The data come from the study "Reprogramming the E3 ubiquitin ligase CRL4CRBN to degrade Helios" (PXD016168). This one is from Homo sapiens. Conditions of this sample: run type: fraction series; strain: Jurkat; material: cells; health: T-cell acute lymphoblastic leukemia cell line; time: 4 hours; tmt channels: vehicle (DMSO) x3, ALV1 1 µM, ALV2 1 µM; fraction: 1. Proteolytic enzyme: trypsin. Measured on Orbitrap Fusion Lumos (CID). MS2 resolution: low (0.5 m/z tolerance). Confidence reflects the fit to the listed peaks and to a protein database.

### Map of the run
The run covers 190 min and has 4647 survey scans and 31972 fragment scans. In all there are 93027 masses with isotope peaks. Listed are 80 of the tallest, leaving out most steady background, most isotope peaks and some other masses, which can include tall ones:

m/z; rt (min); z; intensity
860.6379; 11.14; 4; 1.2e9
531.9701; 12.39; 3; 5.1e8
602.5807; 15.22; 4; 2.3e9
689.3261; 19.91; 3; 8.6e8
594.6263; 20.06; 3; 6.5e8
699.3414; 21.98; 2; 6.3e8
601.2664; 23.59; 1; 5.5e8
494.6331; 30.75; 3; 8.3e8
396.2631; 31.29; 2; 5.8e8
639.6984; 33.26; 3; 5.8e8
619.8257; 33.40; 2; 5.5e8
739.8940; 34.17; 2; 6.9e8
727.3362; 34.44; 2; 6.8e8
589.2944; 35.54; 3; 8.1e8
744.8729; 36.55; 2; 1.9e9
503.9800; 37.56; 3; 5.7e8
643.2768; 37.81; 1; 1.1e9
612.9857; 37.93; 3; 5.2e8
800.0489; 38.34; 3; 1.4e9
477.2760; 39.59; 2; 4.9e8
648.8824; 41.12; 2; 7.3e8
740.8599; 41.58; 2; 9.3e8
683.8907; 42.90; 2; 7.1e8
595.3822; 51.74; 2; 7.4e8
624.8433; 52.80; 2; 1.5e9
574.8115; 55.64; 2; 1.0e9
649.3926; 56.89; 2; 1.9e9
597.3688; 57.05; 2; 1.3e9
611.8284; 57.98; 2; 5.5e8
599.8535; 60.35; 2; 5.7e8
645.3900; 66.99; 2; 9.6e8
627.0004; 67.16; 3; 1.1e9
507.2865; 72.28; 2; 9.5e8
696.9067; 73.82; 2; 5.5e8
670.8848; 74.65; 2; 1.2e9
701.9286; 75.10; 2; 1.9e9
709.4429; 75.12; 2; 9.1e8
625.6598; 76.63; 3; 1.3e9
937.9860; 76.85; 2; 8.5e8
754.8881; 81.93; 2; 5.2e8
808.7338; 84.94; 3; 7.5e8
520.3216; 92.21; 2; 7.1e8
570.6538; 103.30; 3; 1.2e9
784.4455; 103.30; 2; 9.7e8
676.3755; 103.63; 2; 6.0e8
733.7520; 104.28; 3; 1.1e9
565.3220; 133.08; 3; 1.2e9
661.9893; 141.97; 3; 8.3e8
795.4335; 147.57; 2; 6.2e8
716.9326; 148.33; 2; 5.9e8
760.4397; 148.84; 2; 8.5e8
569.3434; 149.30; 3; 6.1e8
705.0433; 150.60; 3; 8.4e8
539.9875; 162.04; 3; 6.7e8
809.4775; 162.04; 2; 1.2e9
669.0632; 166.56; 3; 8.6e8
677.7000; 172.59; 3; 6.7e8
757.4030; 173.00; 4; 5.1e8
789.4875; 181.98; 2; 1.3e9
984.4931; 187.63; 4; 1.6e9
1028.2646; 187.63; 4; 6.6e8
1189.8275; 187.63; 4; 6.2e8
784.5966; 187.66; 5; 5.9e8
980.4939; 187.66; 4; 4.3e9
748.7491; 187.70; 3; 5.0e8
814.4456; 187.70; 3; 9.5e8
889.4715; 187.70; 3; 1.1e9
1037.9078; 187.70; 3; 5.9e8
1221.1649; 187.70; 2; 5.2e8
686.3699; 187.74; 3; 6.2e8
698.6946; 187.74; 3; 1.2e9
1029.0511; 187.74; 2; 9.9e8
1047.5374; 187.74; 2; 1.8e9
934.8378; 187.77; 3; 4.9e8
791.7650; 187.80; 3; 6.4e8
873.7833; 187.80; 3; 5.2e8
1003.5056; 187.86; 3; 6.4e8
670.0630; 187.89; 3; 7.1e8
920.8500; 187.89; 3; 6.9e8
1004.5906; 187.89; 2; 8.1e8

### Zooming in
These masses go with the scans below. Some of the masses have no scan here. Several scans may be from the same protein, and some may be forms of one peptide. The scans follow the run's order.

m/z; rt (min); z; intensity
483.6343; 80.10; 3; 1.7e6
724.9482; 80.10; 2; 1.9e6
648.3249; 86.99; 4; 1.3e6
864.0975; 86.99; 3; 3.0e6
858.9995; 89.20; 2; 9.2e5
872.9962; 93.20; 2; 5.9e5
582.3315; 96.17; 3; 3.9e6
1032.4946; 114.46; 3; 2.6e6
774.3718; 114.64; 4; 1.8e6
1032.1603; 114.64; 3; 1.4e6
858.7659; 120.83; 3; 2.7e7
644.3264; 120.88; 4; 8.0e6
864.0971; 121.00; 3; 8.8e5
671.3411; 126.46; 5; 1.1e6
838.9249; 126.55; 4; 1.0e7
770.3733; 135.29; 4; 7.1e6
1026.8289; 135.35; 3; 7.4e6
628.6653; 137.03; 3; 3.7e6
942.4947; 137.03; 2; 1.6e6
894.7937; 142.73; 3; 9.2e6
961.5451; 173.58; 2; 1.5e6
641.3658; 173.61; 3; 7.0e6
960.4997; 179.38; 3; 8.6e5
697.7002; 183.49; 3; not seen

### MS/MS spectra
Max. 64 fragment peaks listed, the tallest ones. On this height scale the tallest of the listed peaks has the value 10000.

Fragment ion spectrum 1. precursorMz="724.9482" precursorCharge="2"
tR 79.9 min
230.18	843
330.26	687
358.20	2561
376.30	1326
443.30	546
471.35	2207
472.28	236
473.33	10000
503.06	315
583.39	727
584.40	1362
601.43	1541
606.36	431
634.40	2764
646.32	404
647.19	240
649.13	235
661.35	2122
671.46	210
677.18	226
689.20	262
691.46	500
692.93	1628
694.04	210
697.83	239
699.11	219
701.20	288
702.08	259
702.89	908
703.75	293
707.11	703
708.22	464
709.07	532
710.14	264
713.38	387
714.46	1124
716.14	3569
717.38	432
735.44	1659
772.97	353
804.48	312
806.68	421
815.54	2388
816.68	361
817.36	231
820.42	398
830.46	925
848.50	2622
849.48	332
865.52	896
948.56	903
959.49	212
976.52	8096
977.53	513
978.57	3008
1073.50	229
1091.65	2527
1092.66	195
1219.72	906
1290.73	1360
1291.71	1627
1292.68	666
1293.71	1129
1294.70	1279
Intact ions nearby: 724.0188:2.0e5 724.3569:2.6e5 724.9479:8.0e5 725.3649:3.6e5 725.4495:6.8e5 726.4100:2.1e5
Annotation: 376.30 (y1 +K(tmt)), 473.33 (y2 +P), 601.43 (y3 +Q), 714.46 (y4 +L), 815.54 (y5 +T), 978.57 (y6 +Y), 1091.65 (y7 +L), 358.20 (b1 +(tmt)-Q), 471.35 (b2 +L), 634.40 (b3 +Y), 735.44 (b4 +T), 848.50 (b5 +L), 976.52 (b6 +Q), 583.39 (y3-H2O), 584.40 (y3-NH3), 830.46 (b5-H2O), 959.49 (b6-NH3), 330.26 (a1), 443.30 (a2), 606.36 (a3), 948.56 (a6), 716.14 (precursor-H2O^2+), 472.28 (b2 iso1), 816.68 (y5 iso1), 849.48 (b5 iso1), 977.53 (b6 iso1), 1092.66 (y7 iso1)
Proposed peptide: (tmt)-QLYTLQPK(tmt) 99%

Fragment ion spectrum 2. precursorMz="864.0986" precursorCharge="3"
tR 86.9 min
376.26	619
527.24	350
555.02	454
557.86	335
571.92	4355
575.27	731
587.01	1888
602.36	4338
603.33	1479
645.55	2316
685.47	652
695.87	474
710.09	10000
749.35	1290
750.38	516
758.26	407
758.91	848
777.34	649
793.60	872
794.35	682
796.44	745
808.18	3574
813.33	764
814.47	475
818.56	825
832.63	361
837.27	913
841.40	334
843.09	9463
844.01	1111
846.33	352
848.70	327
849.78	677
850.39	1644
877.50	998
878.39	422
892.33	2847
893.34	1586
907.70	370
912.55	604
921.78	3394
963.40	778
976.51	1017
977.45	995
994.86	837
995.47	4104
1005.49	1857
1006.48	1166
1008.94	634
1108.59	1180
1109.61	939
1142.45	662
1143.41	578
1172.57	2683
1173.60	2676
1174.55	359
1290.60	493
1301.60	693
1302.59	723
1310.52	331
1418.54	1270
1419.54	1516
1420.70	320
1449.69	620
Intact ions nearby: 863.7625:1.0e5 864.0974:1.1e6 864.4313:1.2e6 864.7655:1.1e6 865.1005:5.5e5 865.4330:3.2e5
Annotation: 376.26 (y1 +K(tmt)), 602.36 (y3 +PE), 749.35 (y4 +M(ox)), 877.50 (y5 +Q), 976.51 (y6 +V), 1172.57 (y8 +PV), 587.01 (y8^2+), 1301.60 (y9 +E), 793.60 (y11^2+ +HF), 850.39 (y12^2+ +I), 907.70 (y13^2+ +D), 1008.94 (y15^2+ +SD), 575.27 (b3 +(tmt)-TED), 777.34 (b5 +SD), 892.33 (b6 +D), 1005.49 (b7 +I), 1142.45 (b8 +H), 571.92 (b8^2+), 645.55 (b9^2+ +F), 1418.54 (b10 +E), 710.09 (b10^2+), 758.26 (b11^2+ +P), 808.18 (b12^2+ +V), 921.78 (b14^2+ +VQ), 994.86 (b15^2+ +M(ox)), 912.55 (b14-H2O^2+), 603.33 (y3 iso1), 750.38 (y4 iso1), 878.39 (y5 iso1), 893.34 (b6 iso1), 1006.48 (b7 iso1), 1143.41 (b8 iso1)
Proposed peptide: (tmt)-TEDSDDIHFEPVVQM(ox)PEK(tmt) 99%

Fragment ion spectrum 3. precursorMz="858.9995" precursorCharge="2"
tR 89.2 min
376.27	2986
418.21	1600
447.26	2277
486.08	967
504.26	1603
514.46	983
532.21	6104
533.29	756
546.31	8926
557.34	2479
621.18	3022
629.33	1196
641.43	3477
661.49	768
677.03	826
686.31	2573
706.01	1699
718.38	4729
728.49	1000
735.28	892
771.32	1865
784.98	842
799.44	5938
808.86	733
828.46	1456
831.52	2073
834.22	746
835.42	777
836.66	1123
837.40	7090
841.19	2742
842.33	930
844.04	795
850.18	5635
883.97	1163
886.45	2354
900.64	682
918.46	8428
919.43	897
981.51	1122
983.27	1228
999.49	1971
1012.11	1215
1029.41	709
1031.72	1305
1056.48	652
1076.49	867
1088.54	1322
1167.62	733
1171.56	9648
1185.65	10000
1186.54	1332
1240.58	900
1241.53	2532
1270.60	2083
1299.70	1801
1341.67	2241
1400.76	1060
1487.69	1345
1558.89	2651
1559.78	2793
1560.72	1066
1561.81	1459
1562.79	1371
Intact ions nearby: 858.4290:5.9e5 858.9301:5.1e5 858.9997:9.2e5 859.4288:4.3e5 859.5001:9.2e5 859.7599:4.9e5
Annotation: 376.27 (y1 +K(tmt)), 447.26 (y2 +A), 546.31 (y3 +V), 661.49 (y4 +D), 718.38 (y5 +G), 831.52 (y6 +I), 918.46 (y7 +S), 1031.72 (y8 +I), 1088.54 (y9 +G), 1185.65 (y10 +P), 1299.70 (y11 +N), 1400.76 (y12 +T), 418.21 (b2 +(tmt)-ST), 532.21 (b3 +N), 629.33 (b4 +P), 686.31 (b5 +G), 799.44 (b6 +I), 886.45 (b7 +S), 999.49 (b8 +I), 1056.48 (b9 +G), 1171.56 (b10 +D), 1270.60 (b11 +V), 1341.67 (b12 +A), 900.64 (y7-H2O), 1167.62 (y10-H2O), 641.43 (y11-H2O^2+), 981.51 (b8-H2O), 504.26 (a3), 850.18 (precursor-H2O^2+), 533.29 (b3 iso1), 919.43 (y7 iso1), 1186.54 (y10 iso1)
Proposed peptide: (tmt)-STNPGISIGDVAK(tmt) 99%

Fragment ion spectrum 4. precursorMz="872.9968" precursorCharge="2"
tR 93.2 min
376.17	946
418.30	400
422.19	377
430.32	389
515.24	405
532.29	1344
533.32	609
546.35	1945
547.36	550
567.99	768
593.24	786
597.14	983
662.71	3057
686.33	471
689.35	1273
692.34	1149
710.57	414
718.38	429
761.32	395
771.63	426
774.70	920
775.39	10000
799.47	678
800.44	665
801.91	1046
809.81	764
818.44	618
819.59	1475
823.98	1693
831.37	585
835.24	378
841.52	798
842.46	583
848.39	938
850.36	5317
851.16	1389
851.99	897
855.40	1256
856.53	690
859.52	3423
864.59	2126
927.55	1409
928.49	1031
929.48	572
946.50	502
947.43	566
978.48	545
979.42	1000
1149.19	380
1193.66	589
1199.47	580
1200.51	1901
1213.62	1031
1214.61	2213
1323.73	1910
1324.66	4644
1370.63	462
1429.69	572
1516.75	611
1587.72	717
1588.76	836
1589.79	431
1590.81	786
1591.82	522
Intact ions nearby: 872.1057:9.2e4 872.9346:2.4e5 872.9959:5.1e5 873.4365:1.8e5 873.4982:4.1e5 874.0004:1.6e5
Annotation: 376.17 (y1 +K(tmt)), 546.35 (y3 +VA), 718.38 (y5 +GD), 831.37 (y6 +I), 946.50 (y7 +S(fo)), 1213.62 (y10 +PGI), 418.30 (b2 +(tmt)-ST), 532.29 (b3 +N), 686.33 (b5 +PG), 799.47 (b6 +I), 1199.47 (b10), 430.32 (y2-NH3), 515.24 (b3-NH3), 533.32 (b3 iso1), 547.36 (y3 iso1)
Proposed peptide: (tmt)-STNPGIS(fo)IGDVAK(tmt) 25%; anything else 75%

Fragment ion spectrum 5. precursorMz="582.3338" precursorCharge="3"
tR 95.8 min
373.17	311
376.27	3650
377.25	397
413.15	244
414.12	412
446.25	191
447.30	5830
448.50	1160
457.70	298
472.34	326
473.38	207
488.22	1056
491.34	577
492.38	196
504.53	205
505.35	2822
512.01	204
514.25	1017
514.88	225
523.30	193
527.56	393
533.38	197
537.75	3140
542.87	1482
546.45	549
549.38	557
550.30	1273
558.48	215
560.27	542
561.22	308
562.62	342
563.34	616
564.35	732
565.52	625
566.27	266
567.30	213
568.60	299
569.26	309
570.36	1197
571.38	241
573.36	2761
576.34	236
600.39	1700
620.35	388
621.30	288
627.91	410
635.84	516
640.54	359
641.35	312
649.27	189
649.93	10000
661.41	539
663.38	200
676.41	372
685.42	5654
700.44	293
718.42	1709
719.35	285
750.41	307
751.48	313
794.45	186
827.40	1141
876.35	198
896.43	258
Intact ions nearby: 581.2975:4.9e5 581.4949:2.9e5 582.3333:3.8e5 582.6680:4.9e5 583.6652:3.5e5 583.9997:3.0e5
Against scan 3, this peptide measures about 28.00 Da heavier. The peaks in common include scan 3's y1, y2, y3, y4 and y5. Shifted by that mass: that scan's b2 to 446.25, b3 to 560.27, b6 to 827.40.
Annotation: 376.27 (y1 +K(tmt)), 447.30 (y2 +A), 546.45 (y3 +V), 661.41 (y4 +D), 718.42 (y5 +G), 446.25 (b2 +(tmt)-ST(fo)), 560.27 (b3 +N), 827.40 (b6 +PGI), 514.25 (b8^2+ +SI), 542.87 (b9^2+ +G), 600.39 (b10^2+ +D), 649.93 (b11^2+ +V), 685.42 (b12^2+ +A), 700.44 (y5-H2O), 505.35 (b8-H2O^2+), 377.25 (y1 iso1), 719.35 (y5 iso1)
Proposed peptide: (tmt)-ST(fo)NPGISIGDVAK(tmt) 50%; (tmt)-S(fo)TNPGISIGDVAK(tmt) 30%; anything else 20%

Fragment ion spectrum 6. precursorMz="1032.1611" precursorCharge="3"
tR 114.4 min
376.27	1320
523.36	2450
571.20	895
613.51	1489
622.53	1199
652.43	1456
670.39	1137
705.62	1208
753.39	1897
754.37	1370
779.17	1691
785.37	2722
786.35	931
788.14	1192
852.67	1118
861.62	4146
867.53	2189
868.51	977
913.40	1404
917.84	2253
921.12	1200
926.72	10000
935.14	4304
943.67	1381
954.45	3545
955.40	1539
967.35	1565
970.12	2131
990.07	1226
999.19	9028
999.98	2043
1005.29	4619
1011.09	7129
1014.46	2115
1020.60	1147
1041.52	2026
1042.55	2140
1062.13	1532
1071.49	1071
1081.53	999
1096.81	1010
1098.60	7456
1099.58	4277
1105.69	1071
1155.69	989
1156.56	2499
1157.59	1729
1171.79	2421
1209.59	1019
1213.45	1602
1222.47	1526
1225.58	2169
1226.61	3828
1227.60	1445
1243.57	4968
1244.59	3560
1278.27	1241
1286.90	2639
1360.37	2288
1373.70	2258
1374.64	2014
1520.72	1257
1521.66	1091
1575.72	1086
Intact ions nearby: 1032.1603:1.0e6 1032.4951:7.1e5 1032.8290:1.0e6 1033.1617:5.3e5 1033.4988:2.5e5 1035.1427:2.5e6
Annotation: 376.27 (y1 +K(tmt)), 523.36 (y2 +F), 652.43 (y3 +E), 753.39 (y4 +T), 867.53 (y5 +N), 954.45 (y6 +S), 1041.52 (y7 +S), 1098.60 (y8 +G), 1226.61 (y9 +Q), 1373.70 (y10 +F), 1520.72 (y11 +M(ox)), 926.72 (y14^2+ +PSF), 970.12 (y15^2+ +S), 1155.69 (y18^2+ +QEN), 571.20 (b3 +(tmt)-FGH), 670.39 (b4 +V), 785.37 (b5 +D), 913.40 (b6 +Q), 1042.55 (b7 +E), 1156.56 (b8 +N), 1243.57 (b9 +S), 622.53 (b9^2+), 788.14 (b12^2+ +PSF), 861.62 (b13^2+ +M(ox)), 935.14 (b14^2+ +F), 999.19 (b15^2+ +Q), 1171.79 (b19^2+), 1286.90 (b21^2+ +TE), 1360.37 (b22^2+ +F), 1081.53 (y8-NH3), 1209.59 (y9-NH3), 1225.58 (b9-H2O), 990.07 (b15-H2O^2+), 1062.13 (b17-H2O^2+), 1105.69 (b18-H2O^2+), 786.35 (b5 iso1), 868.51 (y5 iso1), 955.40 (y6 iso1), 1099.58 (y8 iso1), 1157.59 (b8 iso1), 1227.60 (y9 iso1), 1244.59 (b9 iso1), 1374.64 (y10 iso1), 1521.66 (y11 iso1)
Proposed peptide: (tmt)-FGHVDQENSPSFM(ox)FQGSSNTEFK(tmt) 99%

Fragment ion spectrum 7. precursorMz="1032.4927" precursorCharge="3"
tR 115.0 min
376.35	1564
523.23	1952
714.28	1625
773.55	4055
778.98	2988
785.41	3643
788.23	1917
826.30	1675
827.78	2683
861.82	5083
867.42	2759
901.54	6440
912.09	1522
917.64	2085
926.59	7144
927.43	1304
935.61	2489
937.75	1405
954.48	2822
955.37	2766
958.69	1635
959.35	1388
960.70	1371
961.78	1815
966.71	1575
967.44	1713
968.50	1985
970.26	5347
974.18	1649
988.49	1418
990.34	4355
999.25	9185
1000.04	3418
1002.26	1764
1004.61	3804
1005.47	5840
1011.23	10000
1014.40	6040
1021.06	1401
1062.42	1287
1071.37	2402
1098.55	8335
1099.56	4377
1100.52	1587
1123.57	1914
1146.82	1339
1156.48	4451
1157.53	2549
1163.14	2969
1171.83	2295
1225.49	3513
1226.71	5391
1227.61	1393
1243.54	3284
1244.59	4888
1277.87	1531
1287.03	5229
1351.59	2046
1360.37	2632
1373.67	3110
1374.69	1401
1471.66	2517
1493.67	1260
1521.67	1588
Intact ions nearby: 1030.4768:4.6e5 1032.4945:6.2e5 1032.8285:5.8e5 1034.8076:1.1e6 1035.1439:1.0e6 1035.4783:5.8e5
Relative to scan 6, this peptide measures about 0.99 Da heavier. Recurring here: that scan's y2, y5, y6, y8, y9, y10, y14^2+ and y15^2+.
Annotation: 376.35 (y1 +K(tmt)), 523.23 (y2 +F), 867.42 (y5 +NTE), 954.48 (y6 +S), 1098.55 (y8 +GS), 1226.71 (y9 +Q), 1373.67 (y10 +F), 926.59 (y14^2+), 970.26 (y15^2+ +S), 1156.48 (y18^2+ +QEN(deam)), 785.41 (b5), 1244.59 (b9), 788.23 (b12^2+ +PSF), 861.82 (b13^2+ +M(ox)), 935.61 (b14^2+ +F), 999.25 (b15^2+ +Q), 1071.37 (b17^2+ +GS), 1287.03 (b21^2+), 917.64 (y14-H2O^2+), 1062.42 (b17-H2O^2+), 1163.14 (b19-H2O^2+), 1360.37 (y22^2+ or b22^2+), 1099.56 (y8 iso1), 1227.61 (y9 iso1), 1374.69 (y10 iso1)
Proposed peptide: (tmt)-FGHVDQEN(deam)SPSFM(ox)FQGSSNTEFK(tmt) 55%; (tmt)-FGHVDQENSPSFM(ox)FQGSSNTEFK(tmt) as its M+1 isotope 25%; (tmt)-FGHVDQ(deam)ENSPSFM(ox)FQGSSNTEFK(tmt) 10%; anything else 10%

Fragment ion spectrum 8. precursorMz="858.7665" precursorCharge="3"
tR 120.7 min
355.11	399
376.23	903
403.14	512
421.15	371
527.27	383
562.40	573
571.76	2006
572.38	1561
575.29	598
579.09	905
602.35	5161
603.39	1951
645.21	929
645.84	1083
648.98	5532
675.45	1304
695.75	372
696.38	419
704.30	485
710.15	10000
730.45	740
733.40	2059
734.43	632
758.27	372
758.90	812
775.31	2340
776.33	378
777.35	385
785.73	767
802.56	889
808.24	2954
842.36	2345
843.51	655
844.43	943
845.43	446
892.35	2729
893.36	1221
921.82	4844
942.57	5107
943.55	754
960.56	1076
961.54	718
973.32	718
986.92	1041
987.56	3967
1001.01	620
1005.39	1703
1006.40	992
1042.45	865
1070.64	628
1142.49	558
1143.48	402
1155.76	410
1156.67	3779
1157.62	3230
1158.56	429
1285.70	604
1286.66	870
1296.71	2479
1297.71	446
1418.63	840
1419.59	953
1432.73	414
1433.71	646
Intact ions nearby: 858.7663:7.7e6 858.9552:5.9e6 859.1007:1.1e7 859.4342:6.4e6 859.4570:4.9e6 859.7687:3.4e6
Compared with scan 2, the neutral mass is about 16.00 Da lighter. The peaks in common include scan 2's b9^2+, b10, b10^2+, b11^2+, b12^2+, b14^2+, y1 and y3. Moved by the same mass, divided by the ion's charge: scan 2's b15^2+ to 986.92, y4 to 733.40, y6 to 960.56, y8 to 1156.67, y8^2+ to 579.09.
Annotation: 376.23 (y1 +K(tmt)), 602.35 (y3 +PE), 733.40 (y4 +M), 960.56 (y6 +VQ), 1156.67 (y8 +PV), 579.09 (y8^2+), 1285.70 (y9 +E), 1432.73 (y10 +F), 842.36 (y12^2+ +IH), 575.29 (b3 +(tmt)-TED), 777.35 (b5 +SD), 892.35 (b6 +D), 1005.39 (b7 +I), 1142.49 (b8 +H), 571.76 (b8^2+), 645.21 (b9^2+ +F), 1418.63 (b10 +E), 710.15 (b10^2+), 758.27 (b11^2+ +P), 808.24 (b12^2+ +V), 921.82 (b14^2+ +VQ), 986.92 (b15^2+ +M), 844.43 (y5-NH3), 603.39 (y3 iso1), 734.43 (y4 iso1), 845.43 (y5-NH3 iso1), 893.36 (b6 iso1), 961.54 (y6 iso1), 1006.40 (b7 iso1), 1143.48 (b8 iso1), 1157.62 (y8 iso1)
Proposed peptide: (tmt)-TEDSDDIHFEPVVQMPEK(tmt) 99%

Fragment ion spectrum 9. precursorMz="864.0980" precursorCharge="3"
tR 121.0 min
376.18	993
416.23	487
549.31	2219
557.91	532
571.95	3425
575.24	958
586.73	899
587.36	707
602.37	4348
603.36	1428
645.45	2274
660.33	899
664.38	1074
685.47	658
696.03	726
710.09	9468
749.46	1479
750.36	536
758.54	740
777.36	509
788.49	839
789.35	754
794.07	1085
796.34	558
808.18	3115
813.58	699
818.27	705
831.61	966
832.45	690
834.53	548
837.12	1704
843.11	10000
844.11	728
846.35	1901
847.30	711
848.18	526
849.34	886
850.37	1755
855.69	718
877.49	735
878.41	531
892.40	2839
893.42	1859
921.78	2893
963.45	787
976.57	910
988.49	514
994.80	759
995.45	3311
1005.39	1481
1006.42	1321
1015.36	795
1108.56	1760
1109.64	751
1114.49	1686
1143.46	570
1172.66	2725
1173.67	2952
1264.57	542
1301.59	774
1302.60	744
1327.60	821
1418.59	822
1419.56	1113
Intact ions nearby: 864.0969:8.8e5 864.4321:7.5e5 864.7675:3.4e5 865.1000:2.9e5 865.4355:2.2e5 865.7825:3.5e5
The same precursor as scan 2, but 34 min later. Recurring here: that scan's y1, y3, y4, y5, y6, y8, y9 and y12^2+.
Annotation: 376.18 (y1 +K(tmt)), 602.37 (y3 +PE), 749.46 (y4 +M(ox)), 877.49 (y5 +Q), 976.57 (y6 +V), 1172.66 (y8 +PV), 1301.59 (y9 +E), 850.37 (y12^2+ +IHF), 575.24 (b3 +(tmt)-TED), 777.36 (b5 +SD), 892.40 (b6 +D), 1005.39 (b7 +I), 571.95 (b8^2+ +H), 645.45 (b9^2+ +F), 1418.59 (b10 +E), 710.09 (b10^2+), 758.54 (b11^2+ +P), 808.18 (b12^2+ +V), 921.78 (b14^2+ +VQ), 995.45 (b15^2+ +M(ox)), 1114.49 (a8), 603.36 (y3 iso1), 750.36 (y4 iso1), 878.41 (y5 iso1), 893.42 (b6 iso1), 1302.60 (y9 iso1)
Proposed peptide: (tmt)-TEDSDDIHFEPVVQM(ox)PEK(tmt) 99%

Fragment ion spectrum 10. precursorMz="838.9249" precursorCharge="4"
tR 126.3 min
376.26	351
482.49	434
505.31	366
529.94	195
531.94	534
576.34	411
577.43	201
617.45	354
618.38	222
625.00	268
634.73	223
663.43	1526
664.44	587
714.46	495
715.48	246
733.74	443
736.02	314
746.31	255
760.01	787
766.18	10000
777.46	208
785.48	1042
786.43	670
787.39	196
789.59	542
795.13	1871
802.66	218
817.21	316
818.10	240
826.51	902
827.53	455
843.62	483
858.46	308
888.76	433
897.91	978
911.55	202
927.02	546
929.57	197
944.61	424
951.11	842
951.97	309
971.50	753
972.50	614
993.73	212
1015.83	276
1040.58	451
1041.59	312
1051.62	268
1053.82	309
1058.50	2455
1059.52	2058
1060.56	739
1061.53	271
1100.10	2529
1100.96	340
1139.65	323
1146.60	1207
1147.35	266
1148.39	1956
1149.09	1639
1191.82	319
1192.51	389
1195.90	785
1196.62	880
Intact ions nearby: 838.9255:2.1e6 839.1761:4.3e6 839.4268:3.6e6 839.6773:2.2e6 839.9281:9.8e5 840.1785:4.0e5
Annotation: 376.26 (y1 +K(tmt)), 505.31 (y2 +E), 576.34 (y3 +A), 663.43 (y4 +S), 826.51 (y5 +Y), 951.11 (y15^2+), 1148.39 (y19^2+), 766.18 (y19^3+), 795.13 (y20^3+ +S), 714.46 (b4), 785.48 (b5 +A), 971.50 (b6 +W), 1058.50 (b7 +S), 897.91 (b22^3+), 1040.58 (b7-H2O), 577.43 (y3 iso1), 664.44 (y4 iso1), 715.48 (b4 iso1), 786.43 (b5 iso1), 827.53 (y5 iso1), 1041.59 (b7-H2O iso1), 1059.52 (b7 iso1)
Proposed peptide: (tmt)-LIEEAWSPPAEGEHSLEGEVHYSAEK(tmt) 99%

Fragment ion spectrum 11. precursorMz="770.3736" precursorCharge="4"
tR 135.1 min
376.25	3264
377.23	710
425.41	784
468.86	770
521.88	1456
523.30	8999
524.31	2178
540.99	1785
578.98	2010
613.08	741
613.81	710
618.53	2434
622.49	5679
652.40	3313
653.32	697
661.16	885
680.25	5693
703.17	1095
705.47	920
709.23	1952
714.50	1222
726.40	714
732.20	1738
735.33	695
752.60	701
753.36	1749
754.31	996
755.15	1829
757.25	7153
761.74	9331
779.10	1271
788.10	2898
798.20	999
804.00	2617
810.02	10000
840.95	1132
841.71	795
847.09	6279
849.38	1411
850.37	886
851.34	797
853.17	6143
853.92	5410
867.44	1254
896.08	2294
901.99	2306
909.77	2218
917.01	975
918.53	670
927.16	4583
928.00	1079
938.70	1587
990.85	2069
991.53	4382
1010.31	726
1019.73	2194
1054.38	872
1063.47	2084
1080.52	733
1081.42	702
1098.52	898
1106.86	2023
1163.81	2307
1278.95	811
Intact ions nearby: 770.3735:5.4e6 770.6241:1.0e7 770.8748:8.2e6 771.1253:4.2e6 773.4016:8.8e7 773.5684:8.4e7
Compared with scan 6, this peptide measures about 16.00 Da lighter. Recurring here: that scan's b9^2+, b12^2+, y1, y2, y3, y4, y5 and y8. Shifted by that mass, divided by the ion's charge: that scan's b13^2+ to 853.17, b14^2+ to 927.16, b15^2+ to 990.85, b19^2+ to 1163.81, b21^2+ to 1278.95.
Annotation: 376.25 (y1 +K(tmt)), 523.30 (y2 +F), 652.40 (y3 +E), 753.36 (y4 +T), 867.44 (y5 +N), 1098.52 (y8 +GSS), 613.81 (y9^2+ +Q), 521.88 (b7^2+), 578.98 (b8^2+ +N), 622.49 (b9^2+ +S), 714.50 (b11^2+ +PS), 788.10 (b12^2+ +F), 853.17 (b13^2+ +M), 927.16 (b14^2+ +F), 990.85 (b15^2+ +Q), 1019.73 (b16^2+ +G), 1063.47 (b17^2+ +S), 1106.86 (b18^2+ +S), 1163.81 (b19^2+ +N), 1278.95 (b21^2+ +TE), 735.33 (y4-H2O), 849.38 (y5-H2O), 1080.52 (y8-H2O), 705.47 (b11-H2O^2+), 779.10 (b12-H2O^2+), 524.31 (y2 iso1), 653.32 (y3 iso1), 754.31 (y4 iso1), 850.37 (y5-H2O iso1)
Proposed peptide: (tmt)-FGHVDQENSPSFMFQGSSNTEFK(tmt) 99%

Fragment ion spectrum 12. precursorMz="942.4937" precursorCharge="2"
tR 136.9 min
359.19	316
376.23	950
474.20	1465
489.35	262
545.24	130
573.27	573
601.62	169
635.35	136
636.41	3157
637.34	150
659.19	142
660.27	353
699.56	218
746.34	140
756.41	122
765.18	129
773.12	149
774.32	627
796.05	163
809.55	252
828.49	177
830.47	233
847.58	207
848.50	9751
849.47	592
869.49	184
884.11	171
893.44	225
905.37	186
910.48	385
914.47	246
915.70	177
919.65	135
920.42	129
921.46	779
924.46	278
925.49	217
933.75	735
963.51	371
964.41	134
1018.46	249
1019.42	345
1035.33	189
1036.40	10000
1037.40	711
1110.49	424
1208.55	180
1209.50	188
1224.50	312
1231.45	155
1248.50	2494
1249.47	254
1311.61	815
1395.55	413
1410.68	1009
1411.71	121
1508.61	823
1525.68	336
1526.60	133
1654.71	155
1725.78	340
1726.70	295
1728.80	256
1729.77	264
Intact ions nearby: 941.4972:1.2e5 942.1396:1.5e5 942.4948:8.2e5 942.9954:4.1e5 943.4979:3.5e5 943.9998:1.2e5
Annotation: 376.23 (y1 +K(tmt)), 489.35 (y2 +I), 636.41 (y3 +F), 848.50 (y5 +PD), 963.51 (y6 +D), 1110.49 (y7 +F), 1224.50 (y8 +N), 1311.61 (y9 +S), 1410.68 (y10 +V), 1525.68 (y11 +D), 474.20 (b2 +(tmt)-ED), 573.27 (b3 +V), 660.27 (b4 +S), 774.32 (b5 +N), 921.46 (b6 +F), 1036.40 (b7 +D), 1248.50 (b9 +PD), 1395.55 (b10 +F), 1508.61 (b11 +I), 830.47 (y5-H2O), 1018.46 (b7-H2O), 1019.42 (b7-NH3), 545.24 (a3), 893.44 (a6), 637.34 (y3 iso1), 849.47 (y5 iso1), 964.41 (y6 iso1), 1037.40 (b7 iso1), 1249.47 (b9 iso1), 1411.71 (y10 iso1), 1526.60 (y11 iso1)
Proposed peptide: (tmt)-EDVSNFDPDFIK(tmt) 99%

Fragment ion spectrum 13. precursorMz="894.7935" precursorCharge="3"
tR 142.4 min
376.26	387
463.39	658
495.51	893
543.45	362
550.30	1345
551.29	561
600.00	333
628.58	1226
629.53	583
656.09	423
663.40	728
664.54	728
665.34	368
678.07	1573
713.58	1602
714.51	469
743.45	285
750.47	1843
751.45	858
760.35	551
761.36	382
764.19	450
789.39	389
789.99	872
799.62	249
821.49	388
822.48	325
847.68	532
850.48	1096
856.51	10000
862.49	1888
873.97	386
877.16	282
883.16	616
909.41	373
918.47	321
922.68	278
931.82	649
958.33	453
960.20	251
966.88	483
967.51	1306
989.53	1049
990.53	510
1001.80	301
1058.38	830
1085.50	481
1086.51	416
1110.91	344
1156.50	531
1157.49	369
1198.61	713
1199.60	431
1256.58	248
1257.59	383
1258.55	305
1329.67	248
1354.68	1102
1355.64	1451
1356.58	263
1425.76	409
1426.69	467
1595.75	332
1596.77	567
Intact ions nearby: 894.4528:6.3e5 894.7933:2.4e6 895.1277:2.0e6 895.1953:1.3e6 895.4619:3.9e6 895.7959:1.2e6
Annotation: 376.26 (y1 +K(tmt)), 463.39 (y2 +S), 550.30 (y3 +S), 663.40 (y4 +L), 750.47 (y5 +S), 821.49 (y6 +A), 989.53 (y8 +PA), 495.51 (y8^2+), 1156.50 (y9 +S(ph)), 1257.59 (y10 +T), 799.62 (y14^2+), 760.35 (b6), 1085.50 (b9 +PEV), 1198.61 (b10 +L), 628.58 (b11^2+ +G), 1354.68 (b12 +V), 678.07 (b12^2+), 1425.76 (b13 +A), 713.58 (b13^2+), 1329.67 (y12-H3PO4), 1595.75 (b15-H3PO4), 862.49 (precursor-H3PO4^3+), 551.29 (y3 iso1), 751.45 (y5 iso1), 990.53 (y8 iso1), 1086.51 (b9 iso1), 1157.49 (y9 iso1), 1199.60 (b10 iso1), 1258.55 (y10 iso1)
Proposed peptide: (tmt)-AEGDGTPEVLGVATS(ph)PAASLSSK(tmt) 98%

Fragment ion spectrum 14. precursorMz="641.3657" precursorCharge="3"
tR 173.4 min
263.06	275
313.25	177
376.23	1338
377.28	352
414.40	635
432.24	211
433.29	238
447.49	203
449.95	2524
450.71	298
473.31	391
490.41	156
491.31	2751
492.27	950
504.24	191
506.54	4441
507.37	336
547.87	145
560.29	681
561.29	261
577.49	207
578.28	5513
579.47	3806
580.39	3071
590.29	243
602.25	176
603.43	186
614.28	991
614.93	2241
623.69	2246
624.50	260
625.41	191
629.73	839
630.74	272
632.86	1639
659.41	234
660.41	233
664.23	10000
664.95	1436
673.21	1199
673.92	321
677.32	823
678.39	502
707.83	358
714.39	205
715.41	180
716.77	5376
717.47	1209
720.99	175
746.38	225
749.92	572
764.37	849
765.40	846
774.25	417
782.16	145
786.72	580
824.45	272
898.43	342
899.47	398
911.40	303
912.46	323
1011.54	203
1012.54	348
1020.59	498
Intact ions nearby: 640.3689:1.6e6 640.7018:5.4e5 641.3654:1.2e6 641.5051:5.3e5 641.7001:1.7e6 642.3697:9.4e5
Annotation: 376.23 (y1 +K(tmt)), 491.31 (y2 +D), 578.28 (y3 +S), 677.32 (y4 +V), 764.37 (y5 +S), 911.40 (y6 +F), 432.24 (b2 +(tmt)-MA), 714.39 (b5 +PGQ), 898.43 (b7 +LA), 449.95 (b7^2+), 1011.54 (b8 +L), 506.54 (b8^2+), 623.69 (b10^2+ +FS), 673.21 (b11^2+ +V), 716.77 (b12^2+ +S), 473.31 (y2-H2O), 560.29 (y3-H2O), 659.41 (y4-H2O), 614.28 (b10-H2O^2+), 377.28 (y1 iso1), 492.27 (y2 iso1)
Proposed peptide: (tmt)-MAPGQLALFSVSDK(tmt) 99%

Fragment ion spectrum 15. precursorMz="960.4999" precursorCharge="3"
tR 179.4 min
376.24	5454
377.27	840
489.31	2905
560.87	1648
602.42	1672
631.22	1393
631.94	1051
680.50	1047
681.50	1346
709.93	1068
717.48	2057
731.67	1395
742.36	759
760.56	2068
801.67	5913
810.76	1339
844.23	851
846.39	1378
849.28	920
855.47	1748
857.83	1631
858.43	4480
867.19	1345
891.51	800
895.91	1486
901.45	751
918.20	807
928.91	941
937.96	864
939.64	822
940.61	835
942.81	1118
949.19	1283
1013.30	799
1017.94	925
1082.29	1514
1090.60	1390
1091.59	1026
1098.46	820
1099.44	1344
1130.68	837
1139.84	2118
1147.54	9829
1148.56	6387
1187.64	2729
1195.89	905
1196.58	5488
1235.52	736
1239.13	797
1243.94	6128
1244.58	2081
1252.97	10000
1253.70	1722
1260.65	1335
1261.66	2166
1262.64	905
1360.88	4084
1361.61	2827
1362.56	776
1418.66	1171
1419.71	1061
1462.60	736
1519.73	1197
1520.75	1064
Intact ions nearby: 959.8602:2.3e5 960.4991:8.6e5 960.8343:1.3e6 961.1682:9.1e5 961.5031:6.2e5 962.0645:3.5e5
Annotation: 376.24 (y1 +K(tmt)), 489.31 (y2 +I), 602.42 (y3 +L), 717.48 (y4 +D), 846.39 (y5 +E), 1090.60 (y7 +ED), 1147.54 (y8 +G), 1260.65 (y9 +I), 1361.61 (y10 +T), 1418.66 (y11 +G), 709.93 (y11^2+), 1519.73 (y12 +T), 760.56 (y12^2+), 891.51 (y14^2+ +YV), 1013.30 (y16^2+ +DQ), 742.36 (b7), 855.47 (b8 +I), 1098.46 (b10 +DQ), 1261.66 (b11 +Y), 731.67 (b13^2+ +VT), 810.76 (b15^2+ +GT), 867.19 (b16^2+ +I), 895.91 (b17^2+ +G), 1017.94 (b19^2+ +ED), 1082.29 (b20^2+ +E), 1139.84 (b21^2+ +D), 1252.97 (b23^2+ +LI), 1244.58 (b11-NH3), 631.22 (b11^2+ or y9^2+), 858.43 (b16-H2O^2+ or b16-NH3^2+), 377.27 (y1 iso1), 1091.59 (y7 iso1), 1148.56 (y8 iso1), 1262.64 (b11 iso1), 1362.56 (y10 iso1), 1419.71 (y11 iso1), 1520.75 (y12 iso1)
Proposed peptide: RAEISNAIDQYVTGTIGEDEDLIK(tmt) 99%

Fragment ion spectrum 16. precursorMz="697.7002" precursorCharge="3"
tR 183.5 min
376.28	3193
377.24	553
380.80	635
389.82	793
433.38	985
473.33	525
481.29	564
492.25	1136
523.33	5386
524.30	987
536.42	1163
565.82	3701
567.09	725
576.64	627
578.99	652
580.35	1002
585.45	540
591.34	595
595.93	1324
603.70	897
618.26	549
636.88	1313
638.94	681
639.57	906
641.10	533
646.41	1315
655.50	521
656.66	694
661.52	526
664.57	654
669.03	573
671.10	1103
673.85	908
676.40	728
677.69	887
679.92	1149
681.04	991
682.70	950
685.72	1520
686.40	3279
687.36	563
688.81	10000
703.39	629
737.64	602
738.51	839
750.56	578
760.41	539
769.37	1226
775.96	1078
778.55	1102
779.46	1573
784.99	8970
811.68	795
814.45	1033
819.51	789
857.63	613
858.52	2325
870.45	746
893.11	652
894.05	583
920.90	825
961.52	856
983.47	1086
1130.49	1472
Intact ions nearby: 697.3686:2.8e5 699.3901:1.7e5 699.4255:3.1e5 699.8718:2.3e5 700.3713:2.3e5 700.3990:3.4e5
Annotation: 376.28 (y1 +K(tmt)), 523.33 (y2 +F), 686.40 (y3 +Y), 814.45 (y4 +Q), 961.52 (y5 +F), 481.29 (y5^2+), 870.45 (b6), 983.47 (b7 +L), 492.25 (b7^2+), 1130.49 (b8 +M(ox)), 565.82 (b8^2+), 639.57 (b9^2+ +F), 703.39 (b10^2+ +Q), 784.99 (b11^2+ +Y), 858.52 (b12^2+ +F), 775.96 (b11-H2O^2+), 377.24 (y1 iso1), 524.30 (y2 iso1), 687.36 (y3 iso1)
Proposed peptide: (tmt)-LGDPEELM(ox)FQYFK(tmt) 99%

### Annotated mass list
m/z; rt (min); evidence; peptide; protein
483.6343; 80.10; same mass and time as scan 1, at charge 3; (tmt)-QLYTLQPK(tmt); ATIC
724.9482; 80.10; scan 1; (tmt)-QLYTLQPK(tmt); ATIC
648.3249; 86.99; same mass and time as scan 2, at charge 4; (tmt)-TEDSDDIHFEPVVQM(ox)PEK(tmt); RANBP2 (or a close relative)
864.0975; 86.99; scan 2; (tmt)-TEDSDDIHFEPVVQM(ox)PEK(tmt); RANBP2 (or a close relative)
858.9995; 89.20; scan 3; (tmt)-STNPGISIGDVAK(tmt); HMGB3
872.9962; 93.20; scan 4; (tmt)-STNPGIS(fo)IGDVAK(tmt) (only a guess); HMGB3, if the peptide is right
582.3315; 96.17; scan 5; (tmt)-ST(fo)NPGISIGDVAK(tmt) (uncertain); HMGB3, if the peptide is right
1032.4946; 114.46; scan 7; (tmt)-FGHVDQEN(deam)SPSFM(ox)FQGSSNTEFK(tmt) (uncertain); RANBP2
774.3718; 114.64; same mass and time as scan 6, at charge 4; (tmt)-FGHVDQENSPSFM(ox)FQGSSNTEFK(tmt); RANBP2
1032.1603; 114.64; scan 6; (tmt)-FGHVDQENSPSFM(ox)FQGSSNTEFK(tmt); RANBP2
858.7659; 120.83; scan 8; (tmt)-TEDSDDIHFEPVVQMPEK(tmt); RANBP2 (or a close relative)
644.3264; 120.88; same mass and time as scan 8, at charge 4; (tmt)-TEDSDDIHFEPVVQMPEK(tmt); RANBP2 (or a close relative)
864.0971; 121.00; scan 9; (tmt)-TEDSDDIHFEPVVQM(ox)PEK(tmt); RANBP2 (or a close relative)
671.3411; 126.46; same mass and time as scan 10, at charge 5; (tmt)-LIEEAWSPPAEGEHSLEGEVHYSAEK(tmt); NAA25
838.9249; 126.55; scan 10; (tmt)-LIEEAWSPPAEGEHSLEGEVHYSAEK(tmt); NAA25
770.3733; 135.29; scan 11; (tmt)-FGHVDQENSPSFMFQGSSNTEFK(tmt); RANBP2
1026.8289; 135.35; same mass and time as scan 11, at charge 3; (tmt)-FGHVDQENSPSFMFQGSSNTEFK(tmt); RANBP2
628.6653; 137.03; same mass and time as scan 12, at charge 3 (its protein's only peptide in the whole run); (tmt)-EDVSNFDPDFIK(tmt); PRKCH (rests on one peptide)
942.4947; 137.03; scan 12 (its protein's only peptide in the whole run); (tmt)-EDVSNFDPDFIK(tmt); PRKCH (rests on one peptide)
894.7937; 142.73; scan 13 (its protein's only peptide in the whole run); (tmt)-AEGDGTPEVLGVATS(ph)PAASLSSK(tmt); SIX6 (rests on one peptide)
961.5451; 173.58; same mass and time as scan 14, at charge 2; (tmt)-MAPGQLALFSVSDK(tmt); ATIC
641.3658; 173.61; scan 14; (tmt)-MAPGQLALFSVSDK(tmt); ATIC
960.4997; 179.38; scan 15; RAEISNAIDQYVTGTIGEDEDLIK(tmt); ATIC
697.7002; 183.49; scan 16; (tmt)-LGDPEELM(ox)FQYFK(tmt); NAA25

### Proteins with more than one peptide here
- Scans 1, 14 and 15: 3 peptides of Bifunctional purine biosynthesis protein ATIC (ATIC, P31939). These scans cover residues 1-14, 218-225 and 484-507 of its 592 residues.
- Scans 2, 6, 7, 8, 9 and 11: 2 peptides of E3 SUMO-protein ligase RanBP2 (RANBP2, P49792). These scans cover residues 1861-1883 and 2005-2022 of its 3224 residues. 1 of the peptides could also come from a close relative.
- Scans 10 and 16: 2 peptides of N-alpha-acetyltransferase 25, NatB auxiliary subunit (NAA25, Q14CX7). These scans cover residues 276-301 and 345-357 of its 972 residues.